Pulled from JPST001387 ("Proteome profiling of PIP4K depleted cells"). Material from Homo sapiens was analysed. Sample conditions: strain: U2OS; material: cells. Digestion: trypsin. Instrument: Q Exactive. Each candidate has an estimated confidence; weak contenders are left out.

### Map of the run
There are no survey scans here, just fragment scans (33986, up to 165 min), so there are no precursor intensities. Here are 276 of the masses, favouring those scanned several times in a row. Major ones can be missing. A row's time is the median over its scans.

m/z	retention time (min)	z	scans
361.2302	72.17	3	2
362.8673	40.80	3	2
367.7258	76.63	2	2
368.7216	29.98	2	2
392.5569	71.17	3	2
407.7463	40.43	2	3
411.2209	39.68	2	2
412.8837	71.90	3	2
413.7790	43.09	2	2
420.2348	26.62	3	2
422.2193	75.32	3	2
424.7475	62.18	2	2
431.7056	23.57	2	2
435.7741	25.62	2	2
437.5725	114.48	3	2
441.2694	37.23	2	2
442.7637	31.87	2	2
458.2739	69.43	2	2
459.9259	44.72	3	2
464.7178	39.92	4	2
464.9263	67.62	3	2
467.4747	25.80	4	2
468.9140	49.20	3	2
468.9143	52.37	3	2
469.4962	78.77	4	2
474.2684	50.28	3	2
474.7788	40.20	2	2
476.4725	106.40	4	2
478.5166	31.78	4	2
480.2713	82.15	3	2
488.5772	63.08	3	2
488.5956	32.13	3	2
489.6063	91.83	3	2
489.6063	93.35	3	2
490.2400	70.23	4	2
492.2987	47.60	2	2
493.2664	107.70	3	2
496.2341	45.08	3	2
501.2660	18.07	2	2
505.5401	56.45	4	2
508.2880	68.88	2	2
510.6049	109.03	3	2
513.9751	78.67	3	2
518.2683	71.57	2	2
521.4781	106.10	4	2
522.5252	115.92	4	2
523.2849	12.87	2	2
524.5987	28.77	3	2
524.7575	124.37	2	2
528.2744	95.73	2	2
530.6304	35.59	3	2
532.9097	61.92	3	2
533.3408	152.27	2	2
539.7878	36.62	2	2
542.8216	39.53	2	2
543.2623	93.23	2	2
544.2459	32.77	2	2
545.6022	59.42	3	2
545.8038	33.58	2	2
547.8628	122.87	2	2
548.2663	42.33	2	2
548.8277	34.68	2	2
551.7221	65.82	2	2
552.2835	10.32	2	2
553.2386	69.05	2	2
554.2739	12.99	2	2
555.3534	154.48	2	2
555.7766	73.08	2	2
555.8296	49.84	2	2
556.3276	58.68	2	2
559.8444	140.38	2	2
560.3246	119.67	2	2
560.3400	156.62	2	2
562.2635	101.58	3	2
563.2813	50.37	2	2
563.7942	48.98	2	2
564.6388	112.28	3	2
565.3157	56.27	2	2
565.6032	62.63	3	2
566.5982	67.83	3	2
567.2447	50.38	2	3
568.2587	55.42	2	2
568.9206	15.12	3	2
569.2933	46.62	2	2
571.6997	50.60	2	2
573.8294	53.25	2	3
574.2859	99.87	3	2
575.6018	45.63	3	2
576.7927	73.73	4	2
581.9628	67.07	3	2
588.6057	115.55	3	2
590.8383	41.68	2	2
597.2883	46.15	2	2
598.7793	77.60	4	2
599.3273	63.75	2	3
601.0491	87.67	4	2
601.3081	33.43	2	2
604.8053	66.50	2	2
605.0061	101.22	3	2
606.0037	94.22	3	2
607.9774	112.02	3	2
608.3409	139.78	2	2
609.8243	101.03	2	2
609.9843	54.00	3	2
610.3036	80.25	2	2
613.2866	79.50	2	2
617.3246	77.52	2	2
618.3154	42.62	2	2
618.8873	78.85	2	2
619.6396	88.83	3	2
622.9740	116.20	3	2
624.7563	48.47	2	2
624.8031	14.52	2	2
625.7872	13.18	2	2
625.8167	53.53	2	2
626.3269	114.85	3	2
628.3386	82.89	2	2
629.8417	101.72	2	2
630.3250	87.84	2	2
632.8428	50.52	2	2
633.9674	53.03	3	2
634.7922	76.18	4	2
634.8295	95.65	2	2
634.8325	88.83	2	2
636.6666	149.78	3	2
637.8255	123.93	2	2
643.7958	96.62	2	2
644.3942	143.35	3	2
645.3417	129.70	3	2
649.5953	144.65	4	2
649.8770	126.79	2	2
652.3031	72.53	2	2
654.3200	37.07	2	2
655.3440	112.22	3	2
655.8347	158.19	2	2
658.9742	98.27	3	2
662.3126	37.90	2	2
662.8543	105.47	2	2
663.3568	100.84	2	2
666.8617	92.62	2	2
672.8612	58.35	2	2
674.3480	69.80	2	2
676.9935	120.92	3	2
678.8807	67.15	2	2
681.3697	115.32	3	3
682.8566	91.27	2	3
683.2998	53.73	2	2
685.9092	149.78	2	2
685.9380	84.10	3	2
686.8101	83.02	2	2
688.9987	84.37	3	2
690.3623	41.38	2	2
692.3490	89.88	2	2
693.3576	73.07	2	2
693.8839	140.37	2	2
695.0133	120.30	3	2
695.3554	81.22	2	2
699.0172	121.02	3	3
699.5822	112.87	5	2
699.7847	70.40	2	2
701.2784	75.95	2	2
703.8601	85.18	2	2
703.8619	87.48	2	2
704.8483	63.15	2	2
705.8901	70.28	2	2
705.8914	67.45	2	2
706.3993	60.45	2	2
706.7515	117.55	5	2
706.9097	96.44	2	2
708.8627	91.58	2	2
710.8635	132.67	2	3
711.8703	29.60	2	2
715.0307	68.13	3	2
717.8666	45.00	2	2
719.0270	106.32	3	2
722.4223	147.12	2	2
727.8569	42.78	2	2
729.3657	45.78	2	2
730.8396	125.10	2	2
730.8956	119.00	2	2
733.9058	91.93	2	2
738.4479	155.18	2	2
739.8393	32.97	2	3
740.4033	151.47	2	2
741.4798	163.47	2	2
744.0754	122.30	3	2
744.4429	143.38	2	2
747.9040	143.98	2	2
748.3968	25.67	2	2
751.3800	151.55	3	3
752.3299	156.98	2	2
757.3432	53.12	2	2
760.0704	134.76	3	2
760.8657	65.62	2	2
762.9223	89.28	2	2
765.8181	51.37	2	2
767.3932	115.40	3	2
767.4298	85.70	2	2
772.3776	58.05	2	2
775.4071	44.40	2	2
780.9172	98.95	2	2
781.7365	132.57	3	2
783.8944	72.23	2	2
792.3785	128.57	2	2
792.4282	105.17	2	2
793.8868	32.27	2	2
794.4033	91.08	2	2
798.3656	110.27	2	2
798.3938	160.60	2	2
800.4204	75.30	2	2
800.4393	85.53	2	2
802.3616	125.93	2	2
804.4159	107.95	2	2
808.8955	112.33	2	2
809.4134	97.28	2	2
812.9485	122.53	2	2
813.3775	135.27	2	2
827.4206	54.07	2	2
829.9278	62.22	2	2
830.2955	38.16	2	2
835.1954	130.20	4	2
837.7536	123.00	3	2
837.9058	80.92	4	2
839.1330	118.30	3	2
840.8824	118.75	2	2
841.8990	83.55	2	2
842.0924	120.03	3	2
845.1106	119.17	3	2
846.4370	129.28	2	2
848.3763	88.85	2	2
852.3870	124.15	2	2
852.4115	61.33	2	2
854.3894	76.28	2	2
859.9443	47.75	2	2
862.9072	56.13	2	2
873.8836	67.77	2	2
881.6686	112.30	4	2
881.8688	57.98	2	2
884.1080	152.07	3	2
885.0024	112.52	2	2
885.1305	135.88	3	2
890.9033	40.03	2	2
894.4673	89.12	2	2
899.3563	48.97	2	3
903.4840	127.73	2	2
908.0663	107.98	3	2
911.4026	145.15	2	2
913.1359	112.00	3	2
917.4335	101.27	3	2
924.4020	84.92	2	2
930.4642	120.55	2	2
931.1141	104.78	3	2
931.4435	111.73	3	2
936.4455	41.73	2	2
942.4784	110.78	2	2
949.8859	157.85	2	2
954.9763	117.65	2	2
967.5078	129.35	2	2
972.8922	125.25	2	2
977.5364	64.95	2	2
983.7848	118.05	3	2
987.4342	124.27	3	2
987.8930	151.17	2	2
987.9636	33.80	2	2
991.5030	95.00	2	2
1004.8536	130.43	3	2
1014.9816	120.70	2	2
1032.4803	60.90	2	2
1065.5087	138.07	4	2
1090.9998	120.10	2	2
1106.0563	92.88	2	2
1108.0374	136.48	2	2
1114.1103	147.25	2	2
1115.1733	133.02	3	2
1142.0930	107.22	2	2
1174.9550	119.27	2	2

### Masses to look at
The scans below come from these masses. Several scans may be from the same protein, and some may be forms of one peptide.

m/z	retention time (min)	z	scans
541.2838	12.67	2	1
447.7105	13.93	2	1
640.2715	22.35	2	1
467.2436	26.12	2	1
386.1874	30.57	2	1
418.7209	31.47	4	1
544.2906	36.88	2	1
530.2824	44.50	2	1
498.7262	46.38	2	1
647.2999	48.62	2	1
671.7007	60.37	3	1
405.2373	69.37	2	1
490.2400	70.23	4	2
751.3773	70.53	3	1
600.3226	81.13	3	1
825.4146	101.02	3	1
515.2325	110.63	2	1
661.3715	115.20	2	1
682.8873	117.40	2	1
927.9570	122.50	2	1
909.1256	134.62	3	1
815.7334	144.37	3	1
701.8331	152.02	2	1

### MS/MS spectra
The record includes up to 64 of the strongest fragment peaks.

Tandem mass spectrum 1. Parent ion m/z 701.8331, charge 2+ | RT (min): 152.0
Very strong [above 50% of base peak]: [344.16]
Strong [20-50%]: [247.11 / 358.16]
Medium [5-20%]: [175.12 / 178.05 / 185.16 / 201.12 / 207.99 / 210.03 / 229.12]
Call: DLEIVLC(cam)SEPPM (0.90)
Labelled peaks:
m/z 247.11: y2
m/z 344.16: y3
m/z 229.12: b2
m/z 358.16: b3
m/z 201.12: a2

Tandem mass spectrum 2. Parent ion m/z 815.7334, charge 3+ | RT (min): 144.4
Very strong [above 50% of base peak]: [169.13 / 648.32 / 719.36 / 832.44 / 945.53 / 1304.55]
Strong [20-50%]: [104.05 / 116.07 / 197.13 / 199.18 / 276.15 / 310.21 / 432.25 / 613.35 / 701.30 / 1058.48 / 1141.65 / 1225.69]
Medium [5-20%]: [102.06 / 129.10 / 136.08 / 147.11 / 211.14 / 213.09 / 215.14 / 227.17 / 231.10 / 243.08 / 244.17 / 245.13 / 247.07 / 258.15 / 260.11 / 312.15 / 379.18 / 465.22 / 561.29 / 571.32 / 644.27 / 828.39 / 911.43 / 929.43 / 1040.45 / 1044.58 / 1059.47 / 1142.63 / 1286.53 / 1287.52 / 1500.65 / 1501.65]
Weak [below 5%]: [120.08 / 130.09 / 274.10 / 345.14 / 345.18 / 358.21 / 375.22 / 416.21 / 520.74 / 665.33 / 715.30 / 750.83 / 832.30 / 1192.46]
Call: IPFYGSYTEMDPVIIASEGVEK (0.98)
Labelled peaks:
m/z 147.11: y1
m/z 276.15: y2
m/z 375.22: y3
m/z 432.25: y4
m/z 561.29: y5
m/z 648.32: y6
m/z 719.36: y7
m/z 832.44: y8
m/z 945.53: y9
m/z 1044.58: y10
m/z 1141.65: y11
m/z 571.32: y11²⁺
m/z 211.14: b2
m/z 358.21: b3
m/z 665.33: b6
m/z 828.39: b7
m/z 929.43: b8
m/z 1058.48: b9
m/z 1304.55: b11
m/z 1500.65: b13
m/z 129.10: y1-H2O
m/z 130.09: y1-NH3
m/z 258.15: y2-H2O
m/z 911.43: b8-H2O
m/z 1286.53: b11-H2O
m/z 169.13: internal PV-CO
m/z 197.13: internal PV
m/z 199.18: internal II-CO
m/z 213.09: internal DP
m/z 227.17: internal II
m/z 231.10: internal TE
m/z 245.13: internal PF
m/z 247.07: internal MD
m/z 274.10: internal SEG
m/z 310.21: internal PVI
m/z 312.15: internal DPV
m/z 345.14: internal ASEG
m/z 465.22: internal PFYG
m/z 715.30: internal PFYGSY
m/z 102.06: E immonium
m/z 104.05: M immonium
m/z 120.08: F immonium
m/z 136.08: Y immonium
m/z 1501.65: b13 M+1

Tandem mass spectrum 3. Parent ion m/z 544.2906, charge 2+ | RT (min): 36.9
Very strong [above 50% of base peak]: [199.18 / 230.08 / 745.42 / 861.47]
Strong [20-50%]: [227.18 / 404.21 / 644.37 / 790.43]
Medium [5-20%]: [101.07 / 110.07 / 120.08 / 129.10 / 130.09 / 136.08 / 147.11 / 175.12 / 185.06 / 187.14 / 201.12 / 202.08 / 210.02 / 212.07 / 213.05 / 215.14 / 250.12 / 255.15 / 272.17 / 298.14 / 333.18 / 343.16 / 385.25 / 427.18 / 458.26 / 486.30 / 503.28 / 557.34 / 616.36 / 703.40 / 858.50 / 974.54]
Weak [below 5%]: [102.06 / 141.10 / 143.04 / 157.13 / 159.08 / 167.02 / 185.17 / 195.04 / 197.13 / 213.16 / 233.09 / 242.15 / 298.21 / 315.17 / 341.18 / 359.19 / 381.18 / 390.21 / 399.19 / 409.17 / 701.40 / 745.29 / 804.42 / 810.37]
Call: DNLTSATLPR (0.99)
Labelled peaks:
m/z 175.12: y1
m/z 272.17: y2
m/z 385.25: y3
m/z 486.30: y4
m/z 557.34: y5
m/z 644.37: y6
m/z 745.42: y7
m/z 858.50: y8
m/z 230.08: b2
m/z 343.16: b3
m/z 255.15: y2-NH3
m/z 212.07: b2-H2O
m/z 213.05: b2-NH3
m/z 427.18: b4-NH3
m/z 202.08: a2
m/z 315.17: a3
Another precursor seems to contribute: LIASSLVAGEK (2+), giving y1 147.11, b2 227.18, b3 298.21, y3 333.18, y4 404.21, y5 503.28, y6 616.36, y7 703.40, y8 790.43, y9 861.47

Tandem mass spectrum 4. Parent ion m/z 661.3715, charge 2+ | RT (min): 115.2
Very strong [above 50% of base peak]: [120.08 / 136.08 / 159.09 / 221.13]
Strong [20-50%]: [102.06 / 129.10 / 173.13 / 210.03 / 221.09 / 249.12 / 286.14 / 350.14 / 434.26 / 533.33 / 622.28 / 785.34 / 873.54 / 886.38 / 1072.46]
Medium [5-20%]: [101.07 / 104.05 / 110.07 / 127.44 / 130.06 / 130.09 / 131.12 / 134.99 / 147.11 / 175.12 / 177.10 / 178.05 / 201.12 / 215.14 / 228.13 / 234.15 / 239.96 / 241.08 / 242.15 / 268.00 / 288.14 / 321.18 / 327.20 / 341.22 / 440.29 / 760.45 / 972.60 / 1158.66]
Call: YGEVLNLVLSSK (0.99)
Labelled peaks:
m/z 147.11: y1
m/z 234.15: y2
m/z 321.18: y3
m/z 434.26: y4
m/z 533.33: y5
m/z 760.45: y7
m/z 873.54: y8
m/z 972.60: y9
m/z 1158.66: y11
m/z 221.09: b2
m/z 350.14: b3
m/z 129.10: y1-H2O
m/z 130.09: y1-NH3
m/z 286.14: internal GEV
m/z 327.20: internal VLN
m/z 341.22: internal LNL
m/z 440.29: internal VLNL
m/z 102.06: E immonium
m/z 136.08: Y immonium

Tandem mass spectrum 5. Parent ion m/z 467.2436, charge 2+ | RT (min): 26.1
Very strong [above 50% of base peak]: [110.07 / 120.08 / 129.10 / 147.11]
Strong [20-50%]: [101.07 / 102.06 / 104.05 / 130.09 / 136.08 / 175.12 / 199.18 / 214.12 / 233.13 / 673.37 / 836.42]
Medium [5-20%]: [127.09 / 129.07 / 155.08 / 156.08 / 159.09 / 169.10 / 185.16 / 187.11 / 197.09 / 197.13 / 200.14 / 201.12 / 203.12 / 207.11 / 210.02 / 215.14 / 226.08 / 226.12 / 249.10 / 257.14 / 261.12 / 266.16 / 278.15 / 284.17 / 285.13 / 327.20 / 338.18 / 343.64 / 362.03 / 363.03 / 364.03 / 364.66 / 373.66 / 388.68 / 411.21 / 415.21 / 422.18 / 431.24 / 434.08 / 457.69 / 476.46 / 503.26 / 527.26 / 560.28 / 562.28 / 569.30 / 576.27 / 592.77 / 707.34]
Call: PYLEFHK (0.99)
Labelled peaks:
m/z 147.11: y1
m/z 284.17: y2
m/z 431.24: y3
m/z 560.28: y4
m/z 673.37: y5
m/z 836.42: y6
m/z 261.12: b2
m/z 129.10: y1-H2O
m/z 130.09: y1-NH3
m/z 266.16: y2-H2O
m/z 233.13: a2
m/z 257.14: internal FH-CO
m/z 285.13: internal FH
m/z 102.06: E immonium
m/z 110.07: H immonium
m/z 120.08: F immonium
m/z 136.08: Y immonium

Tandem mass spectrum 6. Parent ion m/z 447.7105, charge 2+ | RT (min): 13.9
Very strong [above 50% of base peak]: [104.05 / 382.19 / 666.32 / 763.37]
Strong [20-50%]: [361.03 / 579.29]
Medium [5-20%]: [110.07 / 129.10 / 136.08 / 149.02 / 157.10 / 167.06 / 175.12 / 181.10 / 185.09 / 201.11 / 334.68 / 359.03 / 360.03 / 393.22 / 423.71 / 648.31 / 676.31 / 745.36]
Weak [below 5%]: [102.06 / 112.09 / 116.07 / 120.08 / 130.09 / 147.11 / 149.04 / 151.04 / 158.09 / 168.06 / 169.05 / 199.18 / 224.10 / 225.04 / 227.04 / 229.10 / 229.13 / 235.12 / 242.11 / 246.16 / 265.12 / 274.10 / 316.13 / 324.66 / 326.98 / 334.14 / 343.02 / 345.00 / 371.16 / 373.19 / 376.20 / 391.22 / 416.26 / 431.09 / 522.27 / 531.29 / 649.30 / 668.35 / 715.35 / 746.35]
Call: MPSGEFAR (0.99)
Labelled peaks:
m/z 175.12: y1
m/z 246.16: y2
m/z 393.22: y3
m/z 522.27: y4
m/z 579.29: y5
m/z 666.32: y6
m/z 763.37: y7
m/z 382.19: y7²⁺
m/z 229.10: b2
m/z 316.13: b3
m/z 158.09: y1-NH3
m/z 229.13: y2-NH3
m/z 376.20: y3-NH3
m/z 648.31: y6-H2O
m/z 324.66: y6-H2O²⁺
m/z 745.36: y7-H2O
m/z 746.35: y7-NH3
m/z 373.19: y7-H2O²⁺
m/z 201.11: a2
m/z 157.10: internal PS-CO
m/z 185.09: internal PS
m/z 224.10: internal PSG-H2O
m/z 242.11: internal PSG
m/z 274.10: internal SGE
m/z 334.14: internal GEF
m/z 371.16: internal PSGE
m/z 102.06: E immonium
m/z 104.05: M immonium
m/z 112.09: R-NH3 immonium
m/z 120.08: F immonium

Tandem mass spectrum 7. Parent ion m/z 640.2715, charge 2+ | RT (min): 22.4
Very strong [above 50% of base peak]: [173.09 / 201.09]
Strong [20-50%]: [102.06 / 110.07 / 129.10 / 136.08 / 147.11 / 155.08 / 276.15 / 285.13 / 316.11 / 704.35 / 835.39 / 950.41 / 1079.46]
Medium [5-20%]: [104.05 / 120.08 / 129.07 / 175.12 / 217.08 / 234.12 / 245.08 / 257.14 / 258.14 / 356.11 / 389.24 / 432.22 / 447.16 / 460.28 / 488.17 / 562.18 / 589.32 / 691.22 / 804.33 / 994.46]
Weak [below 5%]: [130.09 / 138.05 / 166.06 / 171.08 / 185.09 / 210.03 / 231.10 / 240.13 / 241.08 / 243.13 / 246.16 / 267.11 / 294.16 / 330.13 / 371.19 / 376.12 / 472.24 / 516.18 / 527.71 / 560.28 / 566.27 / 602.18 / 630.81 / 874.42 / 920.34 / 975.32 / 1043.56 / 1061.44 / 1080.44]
Call: AEEDMDEAIEK (0.99)
Labelled peaks:
m/z 147.11: y1
m/z 276.15: y2
m/z 389.24: y3
m/z 460.28: y4
m/z 589.32: y5
m/z 704.35: y6
m/z 835.39: y7
m/z 950.41: y8
m/z 1079.46: y9
m/z 201.09: b2
m/z 330.13: b3
m/z 691.22: b6
m/z 129.10: y1-H2O
m/z 130.09: y1-NH3
m/z 258.14: y2-H2O
m/z 1061.44: y9-H2O
m/z 173.09: a2
m/z 217.08: internal ED-CO
m/z 243.13: internal IE
m/z 245.08: internal ED
m/z 316.11: internal DEA
m/z 376.12: internal EDM
m/z 447.16: internal MDEA
m/z 102.06: E immonium
m/z 104.05: M immonium

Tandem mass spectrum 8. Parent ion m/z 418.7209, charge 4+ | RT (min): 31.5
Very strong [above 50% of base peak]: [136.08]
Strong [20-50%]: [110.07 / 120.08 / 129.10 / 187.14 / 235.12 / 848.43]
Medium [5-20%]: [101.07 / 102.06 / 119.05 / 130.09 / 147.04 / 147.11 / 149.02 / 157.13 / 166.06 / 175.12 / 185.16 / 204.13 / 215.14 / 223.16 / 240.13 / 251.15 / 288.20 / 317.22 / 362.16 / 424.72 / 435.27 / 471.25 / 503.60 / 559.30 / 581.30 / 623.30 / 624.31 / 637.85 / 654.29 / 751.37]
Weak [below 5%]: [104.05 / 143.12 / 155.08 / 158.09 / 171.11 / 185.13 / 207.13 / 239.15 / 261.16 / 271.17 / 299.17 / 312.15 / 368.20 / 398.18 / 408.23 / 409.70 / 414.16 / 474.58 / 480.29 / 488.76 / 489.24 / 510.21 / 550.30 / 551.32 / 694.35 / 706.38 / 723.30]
Call: YPHLGQKPGGSDFLR (0.99)
Labelled peaks:
m/z 175.12: y1
m/z 288.20: y2
m/z 435.27: y3
m/z 550.30: y4
m/z 694.35: y6
m/z 751.37: y7
m/z 848.43: y8
m/z 424.72: y8²⁺
m/z 488.76: y9²⁺
m/z 581.30: y11²⁺
m/z 637.85: y12²⁺
m/z 706.38: y13²⁺
m/z 471.25: y13³⁺
m/z 503.60: y14³⁺
m/z 398.18: b3
m/z 158.09: y1-NH3
m/z 271.17: y2-NH3
m/z 143.12: internal LG-CO
m/z 155.08: internal PG
m/z 171.11: internal LG
m/z 207.13: internal PH-CO
m/z 223.16: internal HL-CO
m/z 235.12: internal PH
m/z 251.15: internal HL
m/z 299.17: internal LGQ
m/z 414.16: internal PGGSD
m/z 101.07: Q immonium
m/z 110.07: H immonium
m/z 120.08: F immonium
m/z 136.08: Y immonium

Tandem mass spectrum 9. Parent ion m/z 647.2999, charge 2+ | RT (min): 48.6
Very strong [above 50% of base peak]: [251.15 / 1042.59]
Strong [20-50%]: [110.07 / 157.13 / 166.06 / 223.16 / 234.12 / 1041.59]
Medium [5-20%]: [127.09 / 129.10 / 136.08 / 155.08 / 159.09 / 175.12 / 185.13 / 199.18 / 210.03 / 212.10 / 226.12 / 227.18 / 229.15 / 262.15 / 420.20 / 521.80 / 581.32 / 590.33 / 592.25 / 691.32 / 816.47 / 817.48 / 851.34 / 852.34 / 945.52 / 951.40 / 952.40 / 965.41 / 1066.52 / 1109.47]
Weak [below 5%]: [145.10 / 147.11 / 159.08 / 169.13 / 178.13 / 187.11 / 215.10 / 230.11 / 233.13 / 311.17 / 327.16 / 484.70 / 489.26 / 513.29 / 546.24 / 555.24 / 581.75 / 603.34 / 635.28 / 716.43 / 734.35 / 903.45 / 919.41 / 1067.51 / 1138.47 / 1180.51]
Call: none found

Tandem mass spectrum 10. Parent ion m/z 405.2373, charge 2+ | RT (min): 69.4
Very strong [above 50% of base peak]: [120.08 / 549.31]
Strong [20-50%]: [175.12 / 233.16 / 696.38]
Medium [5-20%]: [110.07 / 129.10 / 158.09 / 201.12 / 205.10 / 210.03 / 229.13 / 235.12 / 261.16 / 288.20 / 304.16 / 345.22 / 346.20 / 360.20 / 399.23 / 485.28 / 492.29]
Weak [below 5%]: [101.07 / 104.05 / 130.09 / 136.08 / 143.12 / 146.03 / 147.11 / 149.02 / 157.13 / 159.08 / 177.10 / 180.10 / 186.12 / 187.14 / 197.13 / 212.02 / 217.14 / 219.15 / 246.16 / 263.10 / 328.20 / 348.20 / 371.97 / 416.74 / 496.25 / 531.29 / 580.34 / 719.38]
Call: LFGFVAR (0.99)
Labelled peaks:
m/z 175.12: y1
m/z 246.16: y2
m/z 345.22: y3
m/z 492.29: y4
m/z 549.31: y5
m/z 696.38: y6
m/z 261.16: b2
m/z 158.09: y1-NH3
m/z 229.13: y2-NH3
m/z 328.20: y3-NH3
m/z 233.16: a2
m/z 177.10: internal FG-CO
m/z 205.10: internal FG
m/z 304.16: internal GFV
m/z 120.08: F immonium

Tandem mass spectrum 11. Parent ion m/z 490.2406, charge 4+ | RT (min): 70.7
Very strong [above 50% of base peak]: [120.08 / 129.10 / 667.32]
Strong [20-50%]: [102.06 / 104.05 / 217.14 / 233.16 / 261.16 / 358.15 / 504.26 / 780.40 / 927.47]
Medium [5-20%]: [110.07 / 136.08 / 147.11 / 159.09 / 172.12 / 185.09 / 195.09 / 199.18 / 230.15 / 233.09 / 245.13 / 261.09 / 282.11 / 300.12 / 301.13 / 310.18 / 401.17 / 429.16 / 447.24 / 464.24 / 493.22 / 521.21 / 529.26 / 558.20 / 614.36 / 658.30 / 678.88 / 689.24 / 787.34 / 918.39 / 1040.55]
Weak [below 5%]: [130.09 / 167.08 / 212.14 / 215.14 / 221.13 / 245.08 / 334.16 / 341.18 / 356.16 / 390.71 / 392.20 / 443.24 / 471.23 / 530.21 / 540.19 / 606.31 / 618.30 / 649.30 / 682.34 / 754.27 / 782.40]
Call: TKPSDEEMLFIYGHYK (0.99)
Labelled peaks:
m/z 147.11: y1
m/z 310.18: y2
m/z 447.24: y3
m/z 504.26: y4
m/z 667.32: y5
m/z 334.16: y5²⁺
m/z 780.40: y6
m/z 390.71: y6²⁺
m/z 927.47: y7
m/z 464.24: y7²⁺
m/z 1040.55: y8
m/z 230.15: b2
m/z 529.26: b5
m/z 658.30: b6
m/z 787.34: b7
m/z 918.39: b8
m/z 129.10: y1-H2O
m/z 130.09: y1-NH3
m/z 212.14: b2-H2O
m/z 167.08: internal PS-H2O
m/z 185.09: internal PS
m/z 195.09: internal GH
m/z 217.14: internal ML-CO
m/z 233.09: internal EM-CO
m/z 233.16: internal LF-CO
m/z 245.08: internal DE
m/z 245.13: internal ML
m/z 261.09: internal EM
m/z 261.16: internal LF
m/z 282.11: internal PSD-H2O
m/z 300.12: internal PSD
m/z 301.13: internal HY
m/z 358.15: internal YGH
m/z 392.20: internal MLF
m/z 429.16: internal PSDE
m/z 471.23: internal IYGH
m/z 521.21: internal YGHY
m/z 558.20: internal PSDEE
m/z 689.24: internal PSDEEM
m/z 102.06: E immonium
m/z 104.05: M immonium
m/z 110.07: H immonium
m/z 120.08: F immonium
m/z 136.08: Y immonium

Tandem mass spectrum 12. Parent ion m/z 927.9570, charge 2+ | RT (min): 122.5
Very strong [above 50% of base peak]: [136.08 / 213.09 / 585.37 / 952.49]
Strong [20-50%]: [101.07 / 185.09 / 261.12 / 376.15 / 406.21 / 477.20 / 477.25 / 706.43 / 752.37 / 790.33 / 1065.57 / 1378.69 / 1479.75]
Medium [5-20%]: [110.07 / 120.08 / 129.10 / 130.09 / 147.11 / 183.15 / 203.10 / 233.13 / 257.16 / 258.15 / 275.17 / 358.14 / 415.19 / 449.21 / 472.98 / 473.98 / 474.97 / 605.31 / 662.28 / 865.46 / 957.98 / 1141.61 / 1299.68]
Call: DPYTGQQISLFQAMQK (0.99)
Labelled peaks:
m/z 147.11: y1
m/z 275.17: y2
m/z 406.21: y3
m/z 477.25: y4
m/z 605.31: y5
m/z 752.37: y6
m/z 865.46: y7
m/z 952.49: y8
m/z 1065.57: y9
m/z 1378.69: y12
m/z 1479.75: y13
m/z 213.09: b2
m/z 376.15: b3
m/z 477.20: b4
m/z 662.28: b6
m/z 790.33: b7
m/z 129.10: y1-H2O
m/z 130.09: y1-NH3
m/z 257.16: y2-H2O
m/z 258.15: y2-NH3
m/z 358.14: b3-H2O
m/z 185.09: a2
m/z 233.13: internal PY-CO
m/z 261.12: internal PY
m/z 415.19: internal TGQQ
m/z 101.07: Q immonium
m/z 120.08: F immonium
m/z 136.08: Y immonium

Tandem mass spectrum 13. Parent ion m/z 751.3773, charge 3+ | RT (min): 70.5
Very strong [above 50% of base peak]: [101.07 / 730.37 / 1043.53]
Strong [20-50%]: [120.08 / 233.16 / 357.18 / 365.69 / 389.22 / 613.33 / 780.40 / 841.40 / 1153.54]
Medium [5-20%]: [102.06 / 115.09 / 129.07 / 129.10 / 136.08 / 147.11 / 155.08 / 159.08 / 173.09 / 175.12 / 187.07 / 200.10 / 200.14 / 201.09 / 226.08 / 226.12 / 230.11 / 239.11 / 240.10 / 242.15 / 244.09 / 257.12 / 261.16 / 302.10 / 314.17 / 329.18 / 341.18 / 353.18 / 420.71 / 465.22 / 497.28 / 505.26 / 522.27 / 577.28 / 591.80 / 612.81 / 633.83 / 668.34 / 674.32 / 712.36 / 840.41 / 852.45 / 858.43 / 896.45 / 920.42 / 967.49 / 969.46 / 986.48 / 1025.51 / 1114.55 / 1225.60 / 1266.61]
Call: ADDPLRLDQELQQPQTQEK (0.99)
Labelled peaks:
m/z 147.11: y1
m/z 505.26: y4
m/z 730.37: y6
m/z 365.69: y6²⁺
m/z 858.43: y7
m/z 986.48: y8
m/z 187.07: b2
m/z 302.10: b3
m/z 668.34: b6
m/z 896.45: b8
m/z 1153.54: b10
m/z 577.28: b10²⁺
m/z 633.83: b11²⁺
m/z 129.10: y1-H2O
m/z 712.36: y6-H2O
m/z 357.18: y6-NH3²⁺
m/z 841.40: y7-NH3
m/z 420.71: y7-H2O²⁺
m/z 969.46: y8-NH3
m/z 159.08: a2
m/z 101.07: Q immonium
m/z 102.06: E immonium

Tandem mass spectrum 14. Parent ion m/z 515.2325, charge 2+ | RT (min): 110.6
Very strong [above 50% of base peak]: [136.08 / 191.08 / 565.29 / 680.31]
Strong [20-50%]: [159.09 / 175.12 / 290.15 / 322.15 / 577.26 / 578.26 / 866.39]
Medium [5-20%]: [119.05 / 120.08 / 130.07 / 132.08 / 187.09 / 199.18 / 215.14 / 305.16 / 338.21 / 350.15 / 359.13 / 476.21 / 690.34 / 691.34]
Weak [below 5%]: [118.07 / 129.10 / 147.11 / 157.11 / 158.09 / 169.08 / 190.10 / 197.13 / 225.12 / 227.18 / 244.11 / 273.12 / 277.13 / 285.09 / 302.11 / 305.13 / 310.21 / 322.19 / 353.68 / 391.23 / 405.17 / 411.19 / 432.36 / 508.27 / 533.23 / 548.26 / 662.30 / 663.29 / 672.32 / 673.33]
Call: YWDGWFR (0.99)
Labelled peaks:
m/z 175.12: y1
m/z 322.19: y2
m/z 508.27: y3
m/z 565.29: y4
m/z 680.31: y5
m/z 866.39: y6
m/z 350.15: b2
m/z 157.11: y1-H2O
m/z 158.09: y1-NH3
m/z 305.16: y2-NH3
m/z 548.26: y4-NH3
m/z 662.30: y5-H2O
m/z 663.29: y5-NH3
m/z 322.15: a2
m/z 244.11: internal GW
m/z 302.11: internal WD
m/z 359.13: internal WDG
m/z 120.08: F immonium
m/z 136.08: Y immonium
m/z 159.09: W immonium

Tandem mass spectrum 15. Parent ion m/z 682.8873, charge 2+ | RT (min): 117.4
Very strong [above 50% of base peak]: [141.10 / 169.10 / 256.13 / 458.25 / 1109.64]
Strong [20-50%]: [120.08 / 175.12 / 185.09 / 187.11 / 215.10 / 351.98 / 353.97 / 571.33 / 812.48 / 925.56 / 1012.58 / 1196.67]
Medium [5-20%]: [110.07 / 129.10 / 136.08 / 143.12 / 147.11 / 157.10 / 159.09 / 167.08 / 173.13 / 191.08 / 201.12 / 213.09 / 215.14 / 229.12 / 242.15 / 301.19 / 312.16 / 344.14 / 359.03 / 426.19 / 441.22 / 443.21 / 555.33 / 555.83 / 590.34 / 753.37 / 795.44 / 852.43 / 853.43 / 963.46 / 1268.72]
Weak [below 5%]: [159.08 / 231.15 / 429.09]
Call: PASPSLQLLPWR (0.99)
Labelled peaks:
m/z 175.12: y1
m/z 458.25: y3
m/z 571.33: y4
m/z 812.48: y6
m/z 925.56: y7
m/z 1012.58: y8
m/z 1109.64: y9
m/z 555.33: y9²⁺
m/z 1196.67: y10
m/z 169.10: b2
m/z 256.13: b3
m/z 441.22: y3-NH3
m/z 795.44: y6-NH3
m/z 141.10: a2
m/z 157.10: internal SP-CO
m/z 167.08: internal SP-H2O
m/z 173.13: internal SL-CO
m/z 185.09: internal SP
m/z 201.12: internal SL
m/z 242.15: internal LQ
m/z 159.09: W immonium
m/z 555.83: y9²⁺ M+1

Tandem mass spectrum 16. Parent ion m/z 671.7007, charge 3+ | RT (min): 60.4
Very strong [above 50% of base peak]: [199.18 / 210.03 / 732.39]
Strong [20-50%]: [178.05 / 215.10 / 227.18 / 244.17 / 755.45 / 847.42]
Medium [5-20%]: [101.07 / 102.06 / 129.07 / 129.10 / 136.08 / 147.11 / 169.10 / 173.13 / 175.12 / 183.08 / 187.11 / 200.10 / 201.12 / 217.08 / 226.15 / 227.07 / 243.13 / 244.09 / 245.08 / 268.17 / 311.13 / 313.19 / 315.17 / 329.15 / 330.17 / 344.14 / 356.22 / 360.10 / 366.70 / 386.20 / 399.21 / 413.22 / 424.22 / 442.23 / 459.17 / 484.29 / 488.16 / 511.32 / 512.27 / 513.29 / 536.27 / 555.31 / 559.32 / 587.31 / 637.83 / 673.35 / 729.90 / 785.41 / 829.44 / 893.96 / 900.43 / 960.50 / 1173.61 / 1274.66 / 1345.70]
Call: LLEAQIATGGVIDPVHSHR (0.99)
Labelled peaks:
m/z 175.12: y1
m/z 399.21: y3
m/z 536.27: y4
m/z 732.39: y6
m/z 366.70: y6²⁺
m/z 847.42: y7
m/z 424.22: y7²⁺
m/z 960.50: y8
m/z 1173.61: y11
m/z 587.31: y11²⁺
m/z 1274.66: y12
m/z 637.83: y12²⁺
m/z 1345.70: y13
m/z 673.35: y13²⁺
m/z 729.90: y14²⁺
m/z 829.44: y16²⁺
m/z 893.96: y17²⁺
m/z 227.18: b2
m/z 356.22: b3
m/z 555.31: b5
m/z 785.41: y15-NH3²⁺
m/z 199.18: a2
m/z 200.10: internal AQ
m/z 243.13: internal LE
m/z 311.13: internal EAQ-H2O
m/z 313.19: internal AQI
m/z 315.17: internal TGGV
m/z 329.15: internal EAQ
m/z 442.23: internal LEAQ
m/z 101.07: Q immonium
m/z 102.06: E immonium

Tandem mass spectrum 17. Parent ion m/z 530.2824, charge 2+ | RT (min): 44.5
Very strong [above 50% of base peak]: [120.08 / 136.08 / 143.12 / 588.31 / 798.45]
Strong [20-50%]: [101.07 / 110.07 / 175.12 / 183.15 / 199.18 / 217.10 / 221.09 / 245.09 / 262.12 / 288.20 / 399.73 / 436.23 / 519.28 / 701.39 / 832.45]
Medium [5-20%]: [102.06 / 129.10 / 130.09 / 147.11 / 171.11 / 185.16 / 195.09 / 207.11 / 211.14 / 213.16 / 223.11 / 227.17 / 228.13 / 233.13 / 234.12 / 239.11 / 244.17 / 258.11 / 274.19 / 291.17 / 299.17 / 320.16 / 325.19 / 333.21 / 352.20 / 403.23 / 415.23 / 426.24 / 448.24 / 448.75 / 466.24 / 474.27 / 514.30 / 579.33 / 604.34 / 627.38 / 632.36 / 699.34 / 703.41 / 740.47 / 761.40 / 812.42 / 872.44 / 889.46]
Call: FNPLNAEVR (0.99)
Labelled peaks:
m/z 175.12: y1
m/z 274.19: y2
m/z 403.23: y3
m/z 474.27: y4
m/z 588.31: y5
m/z 701.39: y6
m/z 798.45: y7
m/z 399.73: y7²⁺
m/z 262.12: b2
m/z 448.24: y8-NH3²⁺
m/z 245.09: b2-NH3
m/z 234.12: a2
m/z 299.17: internal LNA
m/z 325.19: internal NPL
m/z 102.06: E immonium
m/z 120.08: F immonium

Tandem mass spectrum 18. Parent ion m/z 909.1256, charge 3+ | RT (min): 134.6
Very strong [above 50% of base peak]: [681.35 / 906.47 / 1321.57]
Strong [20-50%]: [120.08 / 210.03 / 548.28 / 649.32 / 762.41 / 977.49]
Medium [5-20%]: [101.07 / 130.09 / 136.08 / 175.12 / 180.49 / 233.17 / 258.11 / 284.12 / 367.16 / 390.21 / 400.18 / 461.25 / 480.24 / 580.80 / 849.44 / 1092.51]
Call: VGQDPALPADTLLLGDGDAGSLTSASQR (0.90)
Labelled peaks:
m/z 175.12: y1
m/z 390.21: y3
m/z 461.25: y4
m/z 548.28: y5
m/z 649.32: y6
m/z 762.41: y7
m/z 906.47: y9
m/z 977.49: y10
m/z 1092.51: y11
m/z 400.18: b4
m/z 681.35: b7
m/z 849.44: b9
m/z 480.24: y10-H2O²⁺
m/z 284.12: internal DPA
m/z 101.07: Q immonium

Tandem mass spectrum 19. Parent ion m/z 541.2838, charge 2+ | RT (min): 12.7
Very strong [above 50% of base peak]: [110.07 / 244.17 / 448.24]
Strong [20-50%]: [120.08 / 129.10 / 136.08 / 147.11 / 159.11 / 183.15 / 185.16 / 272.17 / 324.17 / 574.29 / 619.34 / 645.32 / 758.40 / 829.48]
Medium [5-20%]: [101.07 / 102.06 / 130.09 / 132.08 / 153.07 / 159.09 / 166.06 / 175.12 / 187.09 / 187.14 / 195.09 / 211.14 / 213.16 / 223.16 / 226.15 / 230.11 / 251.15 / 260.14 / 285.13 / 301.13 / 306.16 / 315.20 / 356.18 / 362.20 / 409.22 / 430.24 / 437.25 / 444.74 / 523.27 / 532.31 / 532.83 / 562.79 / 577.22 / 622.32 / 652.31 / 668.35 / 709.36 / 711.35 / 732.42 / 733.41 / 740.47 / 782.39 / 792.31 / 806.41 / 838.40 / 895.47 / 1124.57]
Call: SVHISNAEPK (0.99)
Labelled peaks:
m/z 147.11: y1
m/z 244.17: y2
m/z 645.32: y6
m/z 758.40: y7
m/z 895.47: y8
m/z 448.24: y8²⁺
m/z 324.17: b3
m/z 437.25: b4
m/z 709.36: b7
m/z 838.40: b8
m/z 129.10: y1-H2O
m/z 130.09: y1-NH3
m/z 226.15: y2-H2O
m/z 356.18: y3-NH3
m/z 306.16: b3-H2O
m/z 159.11: a2
m/z 223.16: internal HI-CO
m/z 251.15: internal HI
m/z 102.06: E immonium
m/z 110.07: H immonium

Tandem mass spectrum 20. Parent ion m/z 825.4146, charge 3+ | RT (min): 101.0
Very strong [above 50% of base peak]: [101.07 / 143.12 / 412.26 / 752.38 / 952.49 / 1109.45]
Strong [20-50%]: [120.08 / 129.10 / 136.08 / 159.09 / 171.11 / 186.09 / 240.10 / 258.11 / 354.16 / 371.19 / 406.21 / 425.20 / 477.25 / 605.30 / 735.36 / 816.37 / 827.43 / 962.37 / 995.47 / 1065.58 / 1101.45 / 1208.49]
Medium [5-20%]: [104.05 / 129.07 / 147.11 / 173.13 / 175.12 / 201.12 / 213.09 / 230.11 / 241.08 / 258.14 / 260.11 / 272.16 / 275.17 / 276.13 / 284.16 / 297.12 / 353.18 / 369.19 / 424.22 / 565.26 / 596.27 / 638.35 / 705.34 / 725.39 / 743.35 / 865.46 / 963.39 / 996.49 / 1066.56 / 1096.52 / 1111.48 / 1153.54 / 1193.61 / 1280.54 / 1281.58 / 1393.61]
Against scan 12, the neutral mass is about 619.32 Da heavier. Shared peaks include that scan's y2, y3, y4, y5, y6, y7, y8 and y9. Shifted by that mass: that scan's b3 to 995.47 (b9 here), b4 to 1096.52 (b10 here).
Call: AVTGYKDPYTGQQISLFQAMQK (0.99)
Labelled peaks:
m/z 147.11: y1
m/z 275.17: y2
m/z 406.21: y3
m/z 477.25: y4
m/z 605.30: y5
m/z 752.38: y6
m/z 865.46: y7
m/z 952.49: y8
m/z 1065.58: y9
m/z 1193.61: y10
m/z 171.11: b2
m/z 272.16: b3
m/z 735.36: b7
m/z 995.47: b9
m/z 1096.52: b10
m/z 1153.54: b11
m/z 705.34: b13²⁺
m/z 129.10: y1-H2O
m/z 258.14: y2-NH3
m/z 143.12: a2
m/z 173.13: internal VT-CO
m/z 186.09: internal GQ
m/z 201.12: internal VT
m/z 213.09: internal DP
m/z 260.11: internal MQ
m/z 276.13: internal FQ
m/z 101.07: Q immonium
m/z 104.05: M immonium
m/z 120.08: F immonium
m/z 136.08: Y immonium

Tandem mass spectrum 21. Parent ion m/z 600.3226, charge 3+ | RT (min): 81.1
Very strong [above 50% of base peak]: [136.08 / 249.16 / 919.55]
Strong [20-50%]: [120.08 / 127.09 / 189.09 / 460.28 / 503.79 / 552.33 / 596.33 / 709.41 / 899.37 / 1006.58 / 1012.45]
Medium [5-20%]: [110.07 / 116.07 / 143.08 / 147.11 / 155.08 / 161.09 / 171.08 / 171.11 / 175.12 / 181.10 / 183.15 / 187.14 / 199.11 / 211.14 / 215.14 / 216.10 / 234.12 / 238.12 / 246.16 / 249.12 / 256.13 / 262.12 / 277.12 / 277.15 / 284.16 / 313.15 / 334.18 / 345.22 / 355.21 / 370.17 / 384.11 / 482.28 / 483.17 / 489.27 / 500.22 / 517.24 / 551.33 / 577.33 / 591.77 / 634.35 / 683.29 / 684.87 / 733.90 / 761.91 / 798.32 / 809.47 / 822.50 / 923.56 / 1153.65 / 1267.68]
Call: LYGPTNFSPIINHVAR (0.99)
Labelled peaks:
m/z 175.12: y1
m/z 246.16: y2
m/z 345.22: y3
m/z 482.28: y4
m/z 596.33: y5
m/z 709.41: y6
m/z 355.21: y6²⁺
m/z 822.50: y7
m/z 919.55: y8
m/z 460.28: y8²⁺
m/z 1006.58: y9
m/z 503.79: y9²⁺
m/z 1153.65: y10
m/z 577.33: y10²⁺
m/z 1267.68: y11
m/z 634.35: y11²⁺
m/z 684.87: y12²⁺
m/z 489.27: y13³⁺
m/z 761.91: y14²⁺
m/z 277.15: b2
m/z 334.18: b3
m/z 249.16: a2
m/z 127.09: internal GP-CO
m/z 155.08: internal GP
m/z 171.11: internal VA
m/z 181.10: internal PT-H2O
m/z 183.15: internal PI-CO
m/z 199.11: internal PT
m/z 211.14: internal PI
m/z 216.10: internal TN
m/z 234.12: internal NF-CO
m/z 238.12: internal GPT-H2O
m/z 256.13: internal GPT
m/z 262.12: internal NF
m/z 313.15: internal PTN
m/z 370.17: internal GPTN
m/z 110.07: H immonium
m/z 120.08: F immonium
m/z 136.08: Y immonium

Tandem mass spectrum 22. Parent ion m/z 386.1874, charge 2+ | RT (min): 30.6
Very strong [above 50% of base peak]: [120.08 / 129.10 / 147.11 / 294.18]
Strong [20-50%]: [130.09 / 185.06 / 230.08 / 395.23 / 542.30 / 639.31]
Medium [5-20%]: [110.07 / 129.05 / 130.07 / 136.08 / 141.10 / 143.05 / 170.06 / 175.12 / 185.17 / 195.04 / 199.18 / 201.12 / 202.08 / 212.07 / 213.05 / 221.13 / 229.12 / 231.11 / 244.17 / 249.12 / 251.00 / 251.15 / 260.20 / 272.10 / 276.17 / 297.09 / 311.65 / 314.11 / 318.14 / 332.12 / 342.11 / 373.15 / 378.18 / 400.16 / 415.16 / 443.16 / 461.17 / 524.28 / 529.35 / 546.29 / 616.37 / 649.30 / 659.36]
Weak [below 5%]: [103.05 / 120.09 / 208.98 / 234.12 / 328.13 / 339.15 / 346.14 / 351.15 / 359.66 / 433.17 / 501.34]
Call: GGSFEFK (0.60) or none of these (0.40)
Labelled peaks:
m/z 147.11: y1
m/z 294.18: y2
m/z 202.08: b3
m/z 129.10: y1-H2O
m/z 130.09: y1-NH3
m/z 276.17: y2-H2O
m/z 639.31: y5-H2O
m/z 120.08: F immonium

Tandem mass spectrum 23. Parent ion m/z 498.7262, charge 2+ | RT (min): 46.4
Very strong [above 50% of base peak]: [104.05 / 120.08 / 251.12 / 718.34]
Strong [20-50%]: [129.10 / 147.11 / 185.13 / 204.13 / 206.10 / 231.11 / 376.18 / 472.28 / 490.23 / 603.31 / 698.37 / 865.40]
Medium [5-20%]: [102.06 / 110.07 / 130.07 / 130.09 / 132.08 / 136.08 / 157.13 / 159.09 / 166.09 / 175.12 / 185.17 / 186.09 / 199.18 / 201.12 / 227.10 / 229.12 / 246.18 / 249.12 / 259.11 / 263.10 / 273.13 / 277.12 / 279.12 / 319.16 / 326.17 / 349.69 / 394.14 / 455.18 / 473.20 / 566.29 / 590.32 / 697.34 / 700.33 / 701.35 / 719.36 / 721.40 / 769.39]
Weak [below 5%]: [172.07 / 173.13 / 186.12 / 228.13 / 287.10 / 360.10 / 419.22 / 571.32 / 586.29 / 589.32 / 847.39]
Call: MFDLNGDGK (0.99)
Labelled peaks:
m/z 147.11: y1
m/z 204.13: y2
m/z 319.16: y3
m/z 376.18: y4
m/z 490.23: y5
m/z 603.31: y6
m/z 718.34: y7
m/z 865.40: y8
m/z 279.12: b2
m/z 394.14: b3
m/z 129.10: y1-H2O
m/z 130.09: y1-NH3
m/z 186.12: y2-H2O
m/z 473.20: y5-NH3
m/z 586.29: y6-NH3
m/z 847.39: y8-H2O
m/z 251.12: a2
m/z 172.07: internal NG
m/z 201.12: internal DL-CO
m/z 228.13: internal LN
m/z 229.12: internal DL
m/z 263.10: internal FD
m/z 287.10: internal NGD
m/z 104.05: M immonium
m/z 120.08: F immonium

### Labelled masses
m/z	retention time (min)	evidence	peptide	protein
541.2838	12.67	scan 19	SVHISNAEPK	TARDBP
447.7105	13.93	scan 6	MPSGEFAR	PCNA
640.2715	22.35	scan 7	AEEDMDEAIEK	MAP1B
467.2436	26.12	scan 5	PYLEFHK	CPNE3
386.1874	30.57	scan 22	GGSFEFK (uncertain)	VIRMA, if the peptide is right
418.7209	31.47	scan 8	YPHLGQKPGGSDFLR	ARPP19
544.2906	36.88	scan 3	DNLTSATLPR	PPP1R13L
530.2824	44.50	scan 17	FNPLNAEVR	LRRC20
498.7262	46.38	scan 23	MFDLNGDGK	CALB2
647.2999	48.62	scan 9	unlabelled	-
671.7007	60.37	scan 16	LLEAQIATGGVIDPVHSHR	PLEC (or a close relative)
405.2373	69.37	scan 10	LFGFVAR	TNS1
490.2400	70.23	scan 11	TKPSDEEMLFIYGHYK	DBI
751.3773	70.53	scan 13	ADDPLRLDQELQQPQTQEK	TP53BP1
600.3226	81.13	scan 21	LYGPTNFSPIINHVAR	CPNE3
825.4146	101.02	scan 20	AVTGYKDPYTGQQISLFQAMQK	PLEC
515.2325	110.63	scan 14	YWDGWFR	PPME1
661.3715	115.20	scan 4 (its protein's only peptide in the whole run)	YGEVLNLVLSSK	DNAJC17 (rests on one peptide)
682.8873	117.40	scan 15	PASPSLQLLPWR	PPP1R13L
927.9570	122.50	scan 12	DPYTGQQISLFQAMQK	PLEC (or a close relative)
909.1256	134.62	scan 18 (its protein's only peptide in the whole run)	VGQDPALPADTLLLGDGDAGSLTSASQR	CHTF18 (rests on one peptide)
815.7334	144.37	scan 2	IPFYGSYTEMDPVIIASEGVEK	SRP54
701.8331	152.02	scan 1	DLEIVLC(cam)SEPPM	CALB2

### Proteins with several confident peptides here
- Scans 1 and 23: 2 peptides of Calretinin (CALB2, P22676). These scans cover residues 162-170 and 260-271 of its 271 residues.
- Scans 3 and 15: 2 peptides of RelA-associated inhibitor (PPP1R13L, Q8WUF5). These scans cover residues 278-289 and 302-311 of its 828 residues.
- Scans 5 and 21: 2 peptides of Copine-3 (CPNE3, O75131). These scans cover residues 161-167 and 391-406 of its 537 residues.
- Scans 12, 16 and 20: 3 peptides of Plectin (PLEC, Q15149). These scans cover residues 2910-2931 and 2942-2960 of its 4684 residues. 2 of the peptides could also come from a close relative.